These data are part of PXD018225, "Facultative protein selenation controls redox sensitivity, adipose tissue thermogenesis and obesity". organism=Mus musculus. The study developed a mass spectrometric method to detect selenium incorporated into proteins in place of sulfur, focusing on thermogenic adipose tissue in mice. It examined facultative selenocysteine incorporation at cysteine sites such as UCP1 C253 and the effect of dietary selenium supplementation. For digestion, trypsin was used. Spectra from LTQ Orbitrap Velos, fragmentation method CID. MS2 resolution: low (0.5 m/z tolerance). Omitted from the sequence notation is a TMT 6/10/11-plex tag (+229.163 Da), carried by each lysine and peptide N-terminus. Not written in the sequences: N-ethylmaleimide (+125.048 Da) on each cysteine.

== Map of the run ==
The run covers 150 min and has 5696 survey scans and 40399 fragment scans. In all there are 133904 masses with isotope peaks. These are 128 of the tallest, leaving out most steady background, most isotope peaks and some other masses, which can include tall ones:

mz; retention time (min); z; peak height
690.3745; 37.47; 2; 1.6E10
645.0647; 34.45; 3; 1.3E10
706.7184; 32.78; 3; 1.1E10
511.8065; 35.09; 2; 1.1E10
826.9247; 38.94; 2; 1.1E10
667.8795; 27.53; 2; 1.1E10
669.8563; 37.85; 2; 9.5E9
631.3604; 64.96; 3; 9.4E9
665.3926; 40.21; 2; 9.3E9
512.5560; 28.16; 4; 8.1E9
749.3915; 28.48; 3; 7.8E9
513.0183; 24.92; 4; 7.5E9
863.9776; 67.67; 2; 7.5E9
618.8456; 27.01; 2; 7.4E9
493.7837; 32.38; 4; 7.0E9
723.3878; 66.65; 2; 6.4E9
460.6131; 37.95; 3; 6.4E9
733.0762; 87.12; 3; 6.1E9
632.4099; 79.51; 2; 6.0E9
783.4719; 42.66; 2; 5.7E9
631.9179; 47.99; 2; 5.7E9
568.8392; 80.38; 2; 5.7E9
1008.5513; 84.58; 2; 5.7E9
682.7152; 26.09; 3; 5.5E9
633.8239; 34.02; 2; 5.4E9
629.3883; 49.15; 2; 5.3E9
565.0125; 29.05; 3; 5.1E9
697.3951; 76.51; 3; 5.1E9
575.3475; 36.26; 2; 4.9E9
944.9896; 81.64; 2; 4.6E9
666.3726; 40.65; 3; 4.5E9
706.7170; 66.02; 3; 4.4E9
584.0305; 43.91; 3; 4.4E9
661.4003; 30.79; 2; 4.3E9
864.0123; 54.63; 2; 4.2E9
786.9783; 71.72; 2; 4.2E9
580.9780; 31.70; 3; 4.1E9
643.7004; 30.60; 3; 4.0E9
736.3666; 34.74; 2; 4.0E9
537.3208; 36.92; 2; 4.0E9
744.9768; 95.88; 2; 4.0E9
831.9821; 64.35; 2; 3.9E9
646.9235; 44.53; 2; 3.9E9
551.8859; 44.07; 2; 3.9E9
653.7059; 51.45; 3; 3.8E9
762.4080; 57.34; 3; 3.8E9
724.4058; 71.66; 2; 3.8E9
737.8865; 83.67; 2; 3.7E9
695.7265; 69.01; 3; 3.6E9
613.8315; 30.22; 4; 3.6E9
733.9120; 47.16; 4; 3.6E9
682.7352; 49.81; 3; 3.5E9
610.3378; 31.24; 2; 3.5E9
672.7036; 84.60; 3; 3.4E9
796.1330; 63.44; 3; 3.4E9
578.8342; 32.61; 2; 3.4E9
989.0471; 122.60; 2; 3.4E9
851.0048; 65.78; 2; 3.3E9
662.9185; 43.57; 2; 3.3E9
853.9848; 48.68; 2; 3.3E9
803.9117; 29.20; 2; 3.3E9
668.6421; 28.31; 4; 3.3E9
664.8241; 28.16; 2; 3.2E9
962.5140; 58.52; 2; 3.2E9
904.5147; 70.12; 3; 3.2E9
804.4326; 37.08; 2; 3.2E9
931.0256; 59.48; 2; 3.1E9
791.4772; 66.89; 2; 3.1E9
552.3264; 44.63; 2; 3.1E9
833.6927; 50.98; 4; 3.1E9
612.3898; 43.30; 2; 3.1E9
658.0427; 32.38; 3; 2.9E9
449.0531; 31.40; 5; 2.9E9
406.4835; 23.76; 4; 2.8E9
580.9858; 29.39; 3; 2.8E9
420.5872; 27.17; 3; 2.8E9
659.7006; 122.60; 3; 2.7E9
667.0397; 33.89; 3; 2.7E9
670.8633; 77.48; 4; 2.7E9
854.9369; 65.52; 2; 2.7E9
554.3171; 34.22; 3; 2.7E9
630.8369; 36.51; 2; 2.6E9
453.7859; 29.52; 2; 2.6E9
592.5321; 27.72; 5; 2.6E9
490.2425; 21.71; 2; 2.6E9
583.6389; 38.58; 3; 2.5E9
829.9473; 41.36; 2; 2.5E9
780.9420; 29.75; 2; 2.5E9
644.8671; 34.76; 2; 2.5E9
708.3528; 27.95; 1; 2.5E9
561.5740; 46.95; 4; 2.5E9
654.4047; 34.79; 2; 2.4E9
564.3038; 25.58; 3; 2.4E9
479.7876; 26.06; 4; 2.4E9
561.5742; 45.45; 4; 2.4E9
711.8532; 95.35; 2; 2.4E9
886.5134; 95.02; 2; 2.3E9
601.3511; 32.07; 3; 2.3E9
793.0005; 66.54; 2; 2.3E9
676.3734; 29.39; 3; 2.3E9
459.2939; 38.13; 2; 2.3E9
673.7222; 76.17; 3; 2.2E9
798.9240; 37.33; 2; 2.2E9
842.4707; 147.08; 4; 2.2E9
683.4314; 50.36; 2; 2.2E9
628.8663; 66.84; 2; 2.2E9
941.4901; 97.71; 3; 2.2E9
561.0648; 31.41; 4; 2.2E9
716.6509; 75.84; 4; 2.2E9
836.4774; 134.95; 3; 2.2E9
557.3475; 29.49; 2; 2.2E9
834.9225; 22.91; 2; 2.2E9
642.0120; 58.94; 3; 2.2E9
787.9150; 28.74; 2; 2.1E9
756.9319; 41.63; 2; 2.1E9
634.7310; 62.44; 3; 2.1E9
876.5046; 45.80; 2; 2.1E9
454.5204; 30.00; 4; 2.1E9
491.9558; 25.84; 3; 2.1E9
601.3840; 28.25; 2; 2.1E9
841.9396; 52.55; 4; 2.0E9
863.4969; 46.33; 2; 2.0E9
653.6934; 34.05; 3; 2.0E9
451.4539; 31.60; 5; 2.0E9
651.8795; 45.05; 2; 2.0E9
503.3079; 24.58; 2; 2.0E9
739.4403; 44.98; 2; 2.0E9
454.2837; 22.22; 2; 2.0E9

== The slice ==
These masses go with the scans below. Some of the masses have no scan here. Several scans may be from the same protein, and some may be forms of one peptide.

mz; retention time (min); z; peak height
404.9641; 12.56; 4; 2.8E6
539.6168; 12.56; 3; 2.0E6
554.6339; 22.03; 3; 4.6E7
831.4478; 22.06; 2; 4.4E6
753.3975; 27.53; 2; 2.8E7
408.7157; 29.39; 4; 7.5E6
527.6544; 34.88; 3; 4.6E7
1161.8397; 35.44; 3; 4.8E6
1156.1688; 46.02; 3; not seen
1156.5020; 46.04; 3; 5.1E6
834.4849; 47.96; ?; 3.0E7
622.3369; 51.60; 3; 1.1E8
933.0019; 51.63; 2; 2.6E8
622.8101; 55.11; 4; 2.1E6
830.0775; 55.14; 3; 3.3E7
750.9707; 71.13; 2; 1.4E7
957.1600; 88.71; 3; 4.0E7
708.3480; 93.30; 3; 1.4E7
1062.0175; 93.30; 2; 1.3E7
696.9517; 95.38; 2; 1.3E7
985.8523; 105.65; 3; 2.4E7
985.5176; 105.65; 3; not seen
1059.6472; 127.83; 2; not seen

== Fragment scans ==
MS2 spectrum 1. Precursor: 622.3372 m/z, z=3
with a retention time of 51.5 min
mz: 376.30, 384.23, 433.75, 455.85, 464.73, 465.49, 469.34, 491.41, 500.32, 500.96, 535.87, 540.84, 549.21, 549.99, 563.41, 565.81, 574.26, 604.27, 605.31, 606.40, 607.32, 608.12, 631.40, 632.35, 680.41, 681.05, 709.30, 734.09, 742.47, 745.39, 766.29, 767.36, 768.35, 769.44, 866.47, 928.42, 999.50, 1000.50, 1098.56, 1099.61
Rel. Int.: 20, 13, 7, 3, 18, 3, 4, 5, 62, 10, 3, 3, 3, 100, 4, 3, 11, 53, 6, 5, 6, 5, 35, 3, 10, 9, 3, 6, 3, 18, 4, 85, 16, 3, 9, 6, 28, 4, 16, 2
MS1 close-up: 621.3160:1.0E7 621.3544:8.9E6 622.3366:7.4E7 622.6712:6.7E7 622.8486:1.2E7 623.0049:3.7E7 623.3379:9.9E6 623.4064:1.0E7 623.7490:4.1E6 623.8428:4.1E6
First choice: LVNADGEAVYCK, confident, 99%
Source protein: Catalase (Cat, P24270)
Matched peaks:
y1 376.30
y2 604.27
y3 767.36
y3++ 384.23
y4 866.47
y4++ 433.75
y5++ 469.34
b5 742.47
b7 928.42
b7++ 464.73
b8 999.50
b8++ 500.32
b9 1098.56
b9++ 549.99
b10++ 631.40
b11++ 745.39
b7-H2O++ 455.85
b8-H2O++ 491.41
b9-H2O++ 540.84
y2 isotope 605.31
y3 isotope 768.35
b8 isotope 1000.50
b9 isotope 1099.61

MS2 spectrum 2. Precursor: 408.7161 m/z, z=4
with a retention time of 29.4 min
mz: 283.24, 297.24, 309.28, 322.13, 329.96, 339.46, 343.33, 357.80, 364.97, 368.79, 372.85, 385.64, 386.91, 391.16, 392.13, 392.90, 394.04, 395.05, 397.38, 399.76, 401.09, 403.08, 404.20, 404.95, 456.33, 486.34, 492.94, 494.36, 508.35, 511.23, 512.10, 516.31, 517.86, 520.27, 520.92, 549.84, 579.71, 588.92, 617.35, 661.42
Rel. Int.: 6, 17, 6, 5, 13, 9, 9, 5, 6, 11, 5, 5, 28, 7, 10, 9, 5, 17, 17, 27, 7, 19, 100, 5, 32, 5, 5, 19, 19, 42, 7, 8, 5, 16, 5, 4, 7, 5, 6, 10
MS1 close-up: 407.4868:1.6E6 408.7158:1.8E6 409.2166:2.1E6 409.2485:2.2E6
First choice: LLHCGHTICR, confident, 98%
Source protein: E3 ubiquitin-protein ligase TRIM32 (Trim32, Q8CH72)
Matched peaks:
y2 403.08
y3 516.31
y4 617.35
y7++ 520.27
y8++ 588.92
b1 343.33
b2 456.33
b3++ 297.24
b6++ 508.35
b6+++ 339.46
y6-H2O++ 397.38
y7-H2O++ 511.23
precursor-H2O++++ 404.20

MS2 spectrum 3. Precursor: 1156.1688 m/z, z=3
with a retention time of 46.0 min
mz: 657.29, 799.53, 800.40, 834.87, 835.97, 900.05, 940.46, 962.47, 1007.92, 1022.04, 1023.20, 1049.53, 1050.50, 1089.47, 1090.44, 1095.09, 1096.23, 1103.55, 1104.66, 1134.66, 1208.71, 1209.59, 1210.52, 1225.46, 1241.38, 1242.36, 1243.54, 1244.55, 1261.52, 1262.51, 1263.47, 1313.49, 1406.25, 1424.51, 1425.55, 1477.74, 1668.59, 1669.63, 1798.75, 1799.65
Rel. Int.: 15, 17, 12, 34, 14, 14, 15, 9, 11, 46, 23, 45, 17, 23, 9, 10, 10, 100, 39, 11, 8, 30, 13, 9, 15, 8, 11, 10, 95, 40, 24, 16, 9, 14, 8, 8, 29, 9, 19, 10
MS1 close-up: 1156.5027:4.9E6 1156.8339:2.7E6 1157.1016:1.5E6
First choice: DGPMCMHDNQGGAPNYYPN[+0.9840]SFSAPEQQR, fairly confident, 90%
Source protein: Catalase (Cat, P24270)
Matched peaks:
y5 657.29
y8 962.47
y9 1049.53
y11 1261.52
y12 1424.51
y15 1798.75
y15++ 900.05
b8 1241.38
b12++ 799.53
b13 1668.59
b13++ 834.87
b15++ 940.46
b16++ 1022.04
b17++ 1103.55
b19++ 1209.59
y11-H2O 1243.54
y9 isotope 1050.50
b8 isotope 1242.36
y11 isotope 1262.51
y12 isotope 1425.55
b13 isotope 1669.63
y15 isotope 1799.65

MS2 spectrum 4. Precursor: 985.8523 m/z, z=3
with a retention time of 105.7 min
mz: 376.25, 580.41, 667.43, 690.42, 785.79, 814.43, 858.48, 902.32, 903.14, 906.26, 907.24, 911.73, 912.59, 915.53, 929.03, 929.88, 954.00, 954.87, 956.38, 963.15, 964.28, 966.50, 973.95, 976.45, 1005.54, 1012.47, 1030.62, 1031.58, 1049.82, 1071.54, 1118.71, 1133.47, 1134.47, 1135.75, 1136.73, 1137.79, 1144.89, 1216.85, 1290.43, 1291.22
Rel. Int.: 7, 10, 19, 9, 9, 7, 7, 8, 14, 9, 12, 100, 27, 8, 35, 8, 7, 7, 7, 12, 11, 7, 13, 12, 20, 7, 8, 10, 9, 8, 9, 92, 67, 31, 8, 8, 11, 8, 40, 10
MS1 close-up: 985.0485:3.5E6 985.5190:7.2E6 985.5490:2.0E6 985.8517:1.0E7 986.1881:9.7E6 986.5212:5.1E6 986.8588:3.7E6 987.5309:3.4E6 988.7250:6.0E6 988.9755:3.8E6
First choice: TSQGSPAFQPPEIANGLDTFSGFK via the M+1 peak, tentative, 40%; TSQGSPAFQPPEIAN[+0.9840]GLDTFSGFK, doubtful, 30%; TSQGSPAFQ[+0.9840]PPEIANGLDTFSGFK, doubtful, 20%
Source protein: Serine/threonine-protein kinase STK11 (Stk11, Q9WTK7)
Matched peaks (best match):
y1 376.25
y3 580.41
y4 667.43
y6 915.53
y7 1030.62
y15++ 911.73
b5 690.42
b7 858.48
b8 1005.54
b13++ 785.79
b17++ 963.15
b20++ 1144.89
b22++ 1216.85
b23++ 1290.43
y7-H2O 1012.47
y16-H2O++ 966.50
b17-H2O++ 954.00
b20-H2O++ 1135.75
y19++ or b9 1133.47

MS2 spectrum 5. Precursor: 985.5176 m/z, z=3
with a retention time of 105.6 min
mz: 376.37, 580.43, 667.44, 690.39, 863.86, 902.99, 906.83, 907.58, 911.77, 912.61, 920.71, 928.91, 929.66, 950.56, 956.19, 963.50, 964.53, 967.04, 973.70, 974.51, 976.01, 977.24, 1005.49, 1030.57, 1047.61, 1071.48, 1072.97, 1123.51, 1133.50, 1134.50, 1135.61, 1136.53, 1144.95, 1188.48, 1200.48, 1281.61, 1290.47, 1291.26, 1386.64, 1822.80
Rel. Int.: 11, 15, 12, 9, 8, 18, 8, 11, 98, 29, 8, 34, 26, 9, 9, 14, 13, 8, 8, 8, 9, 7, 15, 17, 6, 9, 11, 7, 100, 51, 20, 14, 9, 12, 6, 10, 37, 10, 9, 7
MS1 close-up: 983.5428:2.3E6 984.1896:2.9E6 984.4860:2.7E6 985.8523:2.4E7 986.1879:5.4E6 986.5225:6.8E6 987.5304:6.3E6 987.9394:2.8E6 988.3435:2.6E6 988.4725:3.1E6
First choice: TSQGSPAFQPPEIANGLDTFSGFK, fairly confident, 90%
Source protein: Serine/threonine-protein kinase STK11 (Stk11, Q9WTK7)
Matched peaks:
y1 376.37
y3 580.43
y4 667.44
y7 1030.57
y9 1200.48
y15++ 911.77
y16++ 976.01
b5 690.39
b8 1005.49
b16++ 906.83
b19++ 1071.48
b20++ 1144.95
b21++ 1188.48
b23++ 1290.47
y19++ or b9 1133.50
b23-H2O++ or b23-NH3++ 1281.61

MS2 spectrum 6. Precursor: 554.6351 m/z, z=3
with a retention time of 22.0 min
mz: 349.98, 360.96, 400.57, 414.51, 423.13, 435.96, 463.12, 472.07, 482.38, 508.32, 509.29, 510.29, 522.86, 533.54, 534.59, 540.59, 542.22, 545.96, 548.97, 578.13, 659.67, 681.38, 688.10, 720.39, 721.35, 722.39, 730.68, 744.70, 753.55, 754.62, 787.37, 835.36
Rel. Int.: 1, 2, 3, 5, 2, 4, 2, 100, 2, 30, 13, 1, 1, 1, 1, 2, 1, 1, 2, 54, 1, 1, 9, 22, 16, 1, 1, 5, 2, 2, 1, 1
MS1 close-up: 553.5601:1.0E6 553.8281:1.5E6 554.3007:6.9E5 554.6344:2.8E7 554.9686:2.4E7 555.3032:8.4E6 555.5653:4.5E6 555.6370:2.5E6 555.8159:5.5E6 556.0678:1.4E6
First choice: RLAQEDPDYGLR, confident, 99%
Source protein: Catalase (Cat, P24270)
Matched peaks:
y4 508.32
y6 720.39
b5++ 414.51
b6++ 472.07
b8++ 578.13
b10++ 688.10
b11++ 744.70
y4 isotope 509.29

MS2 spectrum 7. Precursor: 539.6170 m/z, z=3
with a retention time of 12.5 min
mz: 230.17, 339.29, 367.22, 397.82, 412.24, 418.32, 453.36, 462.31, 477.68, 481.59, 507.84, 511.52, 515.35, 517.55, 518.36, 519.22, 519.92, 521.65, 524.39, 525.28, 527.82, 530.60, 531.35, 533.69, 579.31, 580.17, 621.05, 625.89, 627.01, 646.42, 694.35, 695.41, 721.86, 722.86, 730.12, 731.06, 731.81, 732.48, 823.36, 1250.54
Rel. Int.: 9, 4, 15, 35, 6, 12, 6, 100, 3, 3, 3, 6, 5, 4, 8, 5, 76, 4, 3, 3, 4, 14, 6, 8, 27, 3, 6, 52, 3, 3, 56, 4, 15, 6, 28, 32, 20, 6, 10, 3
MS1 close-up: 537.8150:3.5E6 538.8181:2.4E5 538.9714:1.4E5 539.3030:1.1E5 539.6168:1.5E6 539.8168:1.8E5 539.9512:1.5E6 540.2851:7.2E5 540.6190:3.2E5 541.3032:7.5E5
First choice: HPDDEMMKR, confident, 99%
Source protein: Cartilage-associated protein (Crtap, Q9CYD3)
Matched peaks:
y4++ 397.82
y5++ 462.31
y6++ 519.92
y8 1250.54
y8++ 625.89
b1 367.22
b3 579.31
b4 694.35
b5 823.36
b5++ 412.24
b6++ 477.68
b8++ 721.86
y2-NH3 515.35
y3-NH3 646.42
y5-H2O++ 453.36
precursor-H2O+++ 533.69
b3 isotope 580.17
b4 isotope 695.41

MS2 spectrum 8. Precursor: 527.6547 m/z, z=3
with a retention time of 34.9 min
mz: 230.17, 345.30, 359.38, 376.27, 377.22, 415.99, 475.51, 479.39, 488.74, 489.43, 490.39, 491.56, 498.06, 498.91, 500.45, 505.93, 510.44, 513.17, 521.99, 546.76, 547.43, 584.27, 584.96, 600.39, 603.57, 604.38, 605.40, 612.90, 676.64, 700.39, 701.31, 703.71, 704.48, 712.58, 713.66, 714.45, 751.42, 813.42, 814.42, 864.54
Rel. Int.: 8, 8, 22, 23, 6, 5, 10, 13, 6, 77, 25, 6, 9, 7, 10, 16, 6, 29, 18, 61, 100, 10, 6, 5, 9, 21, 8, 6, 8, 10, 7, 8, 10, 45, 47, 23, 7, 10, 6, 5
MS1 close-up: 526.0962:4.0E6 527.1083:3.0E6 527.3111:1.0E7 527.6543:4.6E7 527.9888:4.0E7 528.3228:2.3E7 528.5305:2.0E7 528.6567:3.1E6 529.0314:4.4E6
First choice: TRTELFDLK, confident, 99%
Source protein: Homeobox protein cut-like 1 (Cux1, P53564)
Matched peaks:
y3 604.38
y4 751.42
y5 864.54
b4++ 359.38
b5++ 415.99
b7++ 546.76
b8++ 603.57
y1 or y4++ 376.27
y2 or b6++ 489.43
precursor-H2O+++ 521.99
y3 isotope 605.40

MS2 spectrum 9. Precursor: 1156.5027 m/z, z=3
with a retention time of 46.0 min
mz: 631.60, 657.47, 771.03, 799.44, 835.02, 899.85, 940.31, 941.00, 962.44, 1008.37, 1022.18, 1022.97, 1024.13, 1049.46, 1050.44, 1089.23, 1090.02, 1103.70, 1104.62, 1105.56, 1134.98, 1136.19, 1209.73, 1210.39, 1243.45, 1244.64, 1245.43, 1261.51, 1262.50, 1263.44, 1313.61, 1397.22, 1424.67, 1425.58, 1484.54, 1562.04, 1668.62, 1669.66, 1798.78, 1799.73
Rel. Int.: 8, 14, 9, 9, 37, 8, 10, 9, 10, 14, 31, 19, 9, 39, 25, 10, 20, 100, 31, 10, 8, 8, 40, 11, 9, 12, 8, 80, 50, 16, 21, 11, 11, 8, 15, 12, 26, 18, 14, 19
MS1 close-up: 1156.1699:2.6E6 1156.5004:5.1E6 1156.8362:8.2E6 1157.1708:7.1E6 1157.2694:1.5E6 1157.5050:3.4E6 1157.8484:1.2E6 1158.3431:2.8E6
First choice: DGPMCMHDNQGGAPNYYPN[+0.9840]SFSAPEQQR via the M+1 peak, fairly confident, 85%
Source protein: Catalase (Cat, P24270)
Matched peaks:
y5 657.47
y8 962.44
y9 1049.46
y11 1261.51
y12 1424.67
y15 1798.78
y15++ 899.85
y25++ 1484.54
y27++ 1562.04
b11++ 771.03
b12++ 799.44
b13 1668.62
b13++ 835.02
b15++ 940.31
b16++ 1022.18
b17++ 1103.70
b19++ 1209.73
y11-H2O 1243.45
y9 isotope 1050.44
y11 isotope 1262.50
y12 isotope 1425.58
b13 isotope 1669.66
y15 isotope 1799.73

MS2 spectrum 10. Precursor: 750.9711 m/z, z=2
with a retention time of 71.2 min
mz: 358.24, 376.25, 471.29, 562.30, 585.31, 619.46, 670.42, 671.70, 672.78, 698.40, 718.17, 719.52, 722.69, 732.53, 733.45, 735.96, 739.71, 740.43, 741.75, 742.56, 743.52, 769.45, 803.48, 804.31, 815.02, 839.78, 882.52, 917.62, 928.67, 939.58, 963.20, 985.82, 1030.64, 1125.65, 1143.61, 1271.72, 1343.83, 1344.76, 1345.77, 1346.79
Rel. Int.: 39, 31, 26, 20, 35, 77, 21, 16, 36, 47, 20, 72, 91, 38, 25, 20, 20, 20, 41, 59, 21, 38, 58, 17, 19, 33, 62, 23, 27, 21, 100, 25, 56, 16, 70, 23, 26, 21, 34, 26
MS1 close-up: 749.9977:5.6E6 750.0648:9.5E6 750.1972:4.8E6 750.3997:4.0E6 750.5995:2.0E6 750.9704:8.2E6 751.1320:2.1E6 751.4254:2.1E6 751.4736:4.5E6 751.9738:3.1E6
First choice: QINIALGWK, confident, 99%
Source protein: tRNA methyltransferase 10 homolog C (Trmt10c, Q3UFY8)
Matched peaks:
y1 376.25
y2 562.30
y3 619.46
y4 732.53
y5 803.48
y7 1030.64
y8 1143.61
b1 358.24
b2 471.29
b3 585.31
b4 698.40
b5 769.45
b6 882.52
b7 939.58
b8 1125.65
a4 670.42
precursor-H2O++ 741.75
y5 isotope 804.31

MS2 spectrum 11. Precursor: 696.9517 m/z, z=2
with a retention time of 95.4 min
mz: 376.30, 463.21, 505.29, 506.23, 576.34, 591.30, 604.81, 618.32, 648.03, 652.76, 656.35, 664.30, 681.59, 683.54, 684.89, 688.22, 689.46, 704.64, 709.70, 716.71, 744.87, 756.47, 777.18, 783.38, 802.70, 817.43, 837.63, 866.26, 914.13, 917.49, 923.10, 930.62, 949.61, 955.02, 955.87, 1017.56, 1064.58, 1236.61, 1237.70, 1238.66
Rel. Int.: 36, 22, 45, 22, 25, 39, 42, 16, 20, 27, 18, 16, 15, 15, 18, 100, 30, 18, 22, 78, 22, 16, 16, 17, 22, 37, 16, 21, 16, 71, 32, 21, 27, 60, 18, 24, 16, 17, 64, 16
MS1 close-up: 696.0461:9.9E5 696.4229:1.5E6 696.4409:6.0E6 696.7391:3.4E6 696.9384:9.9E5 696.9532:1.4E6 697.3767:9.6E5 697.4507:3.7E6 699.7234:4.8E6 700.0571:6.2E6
First choice: DVFILLSK, confident, 99%
Source protein: Thyrotropin receptor (Tshr, P47750)
Matched peaks:
y1 376.30
y2 463.21
y3 576.34
y4 689.46
y6 949.61
b3 591.30
b5 817.43
b6 930.62
b7 1017.56
precursor-H2O++ 688.22

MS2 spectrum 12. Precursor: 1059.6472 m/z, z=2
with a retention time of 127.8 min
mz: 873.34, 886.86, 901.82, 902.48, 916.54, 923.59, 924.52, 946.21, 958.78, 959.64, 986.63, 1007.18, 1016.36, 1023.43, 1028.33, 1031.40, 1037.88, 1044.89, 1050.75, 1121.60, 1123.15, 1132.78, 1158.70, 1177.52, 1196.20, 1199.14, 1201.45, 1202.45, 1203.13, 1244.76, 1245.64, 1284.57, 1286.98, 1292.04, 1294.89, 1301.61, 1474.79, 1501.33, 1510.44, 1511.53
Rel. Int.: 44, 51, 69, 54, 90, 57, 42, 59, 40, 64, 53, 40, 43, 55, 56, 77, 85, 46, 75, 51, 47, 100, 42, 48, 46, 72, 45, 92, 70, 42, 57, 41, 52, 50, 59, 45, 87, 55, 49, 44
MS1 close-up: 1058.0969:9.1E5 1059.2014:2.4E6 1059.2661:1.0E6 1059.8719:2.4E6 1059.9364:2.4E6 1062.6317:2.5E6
First choice: ITSLTQLTDNLTVLK, fairly confident, 90%
Source protein: E3 ubiquitin-protein ligase TRIM32 (Trim32, Q8CH72)
Matched peaks:
y6 916.54
y7 1031.40
y8 1132.78
y9 1245.64
y11 1474.79
b6 873.34
b7 986.63
precursor-H2O++ 1050.75

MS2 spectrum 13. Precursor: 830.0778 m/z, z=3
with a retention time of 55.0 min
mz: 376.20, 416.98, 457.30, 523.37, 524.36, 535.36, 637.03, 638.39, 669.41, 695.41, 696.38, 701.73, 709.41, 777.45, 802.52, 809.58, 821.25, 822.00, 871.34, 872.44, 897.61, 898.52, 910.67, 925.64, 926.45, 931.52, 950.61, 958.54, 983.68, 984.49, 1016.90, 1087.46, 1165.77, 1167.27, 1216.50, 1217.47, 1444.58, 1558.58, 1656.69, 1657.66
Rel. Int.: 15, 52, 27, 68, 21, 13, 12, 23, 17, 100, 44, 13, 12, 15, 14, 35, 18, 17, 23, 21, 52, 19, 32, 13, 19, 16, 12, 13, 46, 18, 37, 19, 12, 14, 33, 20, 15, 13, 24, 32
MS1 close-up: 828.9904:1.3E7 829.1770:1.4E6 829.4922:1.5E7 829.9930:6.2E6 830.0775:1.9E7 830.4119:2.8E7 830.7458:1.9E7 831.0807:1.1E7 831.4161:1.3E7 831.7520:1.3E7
First choice: NLPDSDSEECLVHGDFK, confident, 99%
Source protein: Acyl-CoA dehydrogenase family member 11 (Acad11, Q80XL6)
Matched peaks:
y1 376.20
y2 523.37
y3 638.39
y4 695.41
y5++ 416.98
y6 931.52
y8++ 637.03
y9++ 701.73
y11++ 809.58
y13++ 910.67
y15++ 1016.90
b2 457.30
b4 669.41
b6 871.34
b7 958.54
b8 1087.46
b9 1216.50
b10 1444.58
b12 1656.69
b13++ 897.61
b15++ 983.68
b8-H2O++ 535.36
y2 isotope 524.36
y4 isotope 696.38
b9 isotope 1217.47

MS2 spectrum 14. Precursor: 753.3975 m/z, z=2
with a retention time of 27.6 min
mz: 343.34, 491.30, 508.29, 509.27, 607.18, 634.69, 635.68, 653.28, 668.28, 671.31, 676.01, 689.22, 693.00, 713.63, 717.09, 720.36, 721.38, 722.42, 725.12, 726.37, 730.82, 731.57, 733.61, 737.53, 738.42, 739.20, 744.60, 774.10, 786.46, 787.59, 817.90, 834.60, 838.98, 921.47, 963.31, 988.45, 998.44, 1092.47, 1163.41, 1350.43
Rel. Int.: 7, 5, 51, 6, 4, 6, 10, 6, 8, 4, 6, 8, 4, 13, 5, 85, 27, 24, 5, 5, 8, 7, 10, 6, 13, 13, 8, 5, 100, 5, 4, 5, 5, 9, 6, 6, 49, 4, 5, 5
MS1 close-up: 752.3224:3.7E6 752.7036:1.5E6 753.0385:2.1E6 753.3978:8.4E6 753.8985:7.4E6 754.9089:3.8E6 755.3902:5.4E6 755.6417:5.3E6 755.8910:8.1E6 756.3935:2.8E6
First choice: LAQEDPDYGLR, confident, 99%
Source protein: Catalase (Cat, P24270)
Matched peaks:
y4 508.29
y6 720.36
y9 1092.47
y10 1163.41
b1 343.34
b4 671.31
b5 786.46
b7 998.44
y4-NH3 491.30
b4-H2O 653.28
precursor-H2O++ 744.60
y4 isotope 509.27
y6 isotope 721.38
b5 isotope 787.59

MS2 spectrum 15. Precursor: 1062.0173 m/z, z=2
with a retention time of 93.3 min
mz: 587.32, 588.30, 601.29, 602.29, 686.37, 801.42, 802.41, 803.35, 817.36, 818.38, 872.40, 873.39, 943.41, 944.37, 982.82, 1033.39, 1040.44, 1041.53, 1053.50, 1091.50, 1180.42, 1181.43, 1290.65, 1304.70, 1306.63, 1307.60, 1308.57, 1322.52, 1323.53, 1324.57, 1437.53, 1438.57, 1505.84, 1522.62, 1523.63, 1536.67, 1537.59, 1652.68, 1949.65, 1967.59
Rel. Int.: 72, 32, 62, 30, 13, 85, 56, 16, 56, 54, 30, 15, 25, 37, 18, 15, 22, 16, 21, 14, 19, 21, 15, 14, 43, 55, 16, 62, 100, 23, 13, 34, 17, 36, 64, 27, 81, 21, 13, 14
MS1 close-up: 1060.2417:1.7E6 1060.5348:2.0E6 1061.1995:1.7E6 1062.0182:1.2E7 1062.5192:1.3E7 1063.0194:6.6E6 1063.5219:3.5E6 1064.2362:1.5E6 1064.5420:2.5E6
First choice: LEDVDAAFTDTDCVVR, confident, 99%
Source protein: Ubiquitin carboxyl-terminal hydrolase 19 (Usp19, Q3UJD6)
Matched peaks:
y4 601.29
y6 817.36
y8 1033.39
y9 1180.42
y11 1322.52
y12 1437.53
y13 1536.67
b3 587.32
b4 686.37
b5 801.42
b6 872.40
b7 943.41
b10 1306.63
b12 1522.62
b3 isotope 588.30
y4 isotope 602.29
b5 isotope 802.41
b6 isotope 873.39

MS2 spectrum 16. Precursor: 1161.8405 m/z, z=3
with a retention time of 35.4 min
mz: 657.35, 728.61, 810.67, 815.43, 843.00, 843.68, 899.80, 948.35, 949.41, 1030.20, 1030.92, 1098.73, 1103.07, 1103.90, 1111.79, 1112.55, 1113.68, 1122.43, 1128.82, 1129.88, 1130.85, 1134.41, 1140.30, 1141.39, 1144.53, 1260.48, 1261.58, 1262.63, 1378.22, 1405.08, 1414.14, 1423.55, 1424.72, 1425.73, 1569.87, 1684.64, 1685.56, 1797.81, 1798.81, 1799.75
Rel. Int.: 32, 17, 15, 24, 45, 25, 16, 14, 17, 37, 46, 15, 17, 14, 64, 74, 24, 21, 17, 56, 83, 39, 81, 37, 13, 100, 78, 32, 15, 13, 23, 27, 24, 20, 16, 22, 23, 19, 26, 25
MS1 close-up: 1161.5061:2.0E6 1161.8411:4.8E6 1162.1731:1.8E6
First choice: DGPMCM[+15.9949]HDNQGGAPNYYPNSFSAPEQQR via the M+2 peak, tentative, 50%; DGPM[+15.9949]CMHDNQGGAPNYYPNSFSAPEQQR via the M+2 peak, doubtful, 35%
Source protein: Catalase (Cat, P24270)
Matched peaks (best match):
y5 657.35
y7 815.43
y12 1423.55
y15 1797.81
y15++ 899.80
b13 1684.64
b13++ 843.00
b15++ 948.35
b16++ 1030.20
b17++ 1111.79
y11 or b20++ 1260.48
y12 isotope 1424.72
b13 isotope 1685.56
y15 isotope 1798.81

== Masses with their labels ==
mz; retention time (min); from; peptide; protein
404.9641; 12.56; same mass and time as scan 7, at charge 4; HPDDEMMKR; Crtap
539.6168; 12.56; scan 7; HPDDEMMKR; Crtap
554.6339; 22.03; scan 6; RLAQEDPDYGLR; Cat
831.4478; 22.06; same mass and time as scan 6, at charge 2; RLAQEDPDYGLR; Cat
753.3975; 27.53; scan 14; LAQEDPDYGLR; Cat
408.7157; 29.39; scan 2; LLHCGHTICR; Trim32
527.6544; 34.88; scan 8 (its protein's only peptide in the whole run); TRTELFDLK; Cux1 (rests on one peptide)
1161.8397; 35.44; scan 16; DGPMCM[+15.9949]HDNQGGAPNYYPNSFSAPEQQR via the M+2 peak (site uncertain); Cat
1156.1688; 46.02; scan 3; DGPMCMHDNQGGAPNYYPN[+0.9840]SFSAPEQQR; Cat
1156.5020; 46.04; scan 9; DGPMCMHDNQGGAPNYYPN[+0.9840]SFSAPEQQR via the M+1 peak; Cat
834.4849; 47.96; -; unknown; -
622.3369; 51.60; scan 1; LVNADGEAVYCK; Cat
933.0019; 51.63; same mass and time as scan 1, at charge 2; LVNADGEAVYCK; Cat
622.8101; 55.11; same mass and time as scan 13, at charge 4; NLPDSDSEECLVHGDFK; Acad11
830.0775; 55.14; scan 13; NLPDSDSEECLVHGDFK; Acad11
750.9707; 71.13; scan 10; QINIALGWK; Trmt10c
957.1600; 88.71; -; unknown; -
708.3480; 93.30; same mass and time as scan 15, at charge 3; LEDVDAAFTDTDCVVR; Usp19
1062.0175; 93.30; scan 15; LEDVDAAFTDTDCVVR; Usp19
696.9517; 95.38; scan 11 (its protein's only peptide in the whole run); DVFILLSK; Tshr (rests on one peptide)
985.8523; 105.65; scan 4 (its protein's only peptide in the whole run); TSQGSPAFQPPEIANGLDTFSGFK via the M+1 peak (modification uncertain); Stk11 (rests on one peptide)
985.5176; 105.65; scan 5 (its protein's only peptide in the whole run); TSQGSPAFQPPEIANGLDTFSGFK; Stk11 (rests on one peptide)
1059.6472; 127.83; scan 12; ITSLTQLTDNLTVLK; Trim32

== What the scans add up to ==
- Scans 1, 3, 6, 9, 14 and 16: 4 peptides of Catalase (Cat, P24270). These scans cover residues 222-233, 252-263 and 389-416 of its 527 residues.
- Scans 2 and 12: 2 peptides of E3 ubiquitin-protein ligase TRIM32 (Trim32, Q8CH72). These scans cover residues 37-46 and 71-85 of its 655 residues.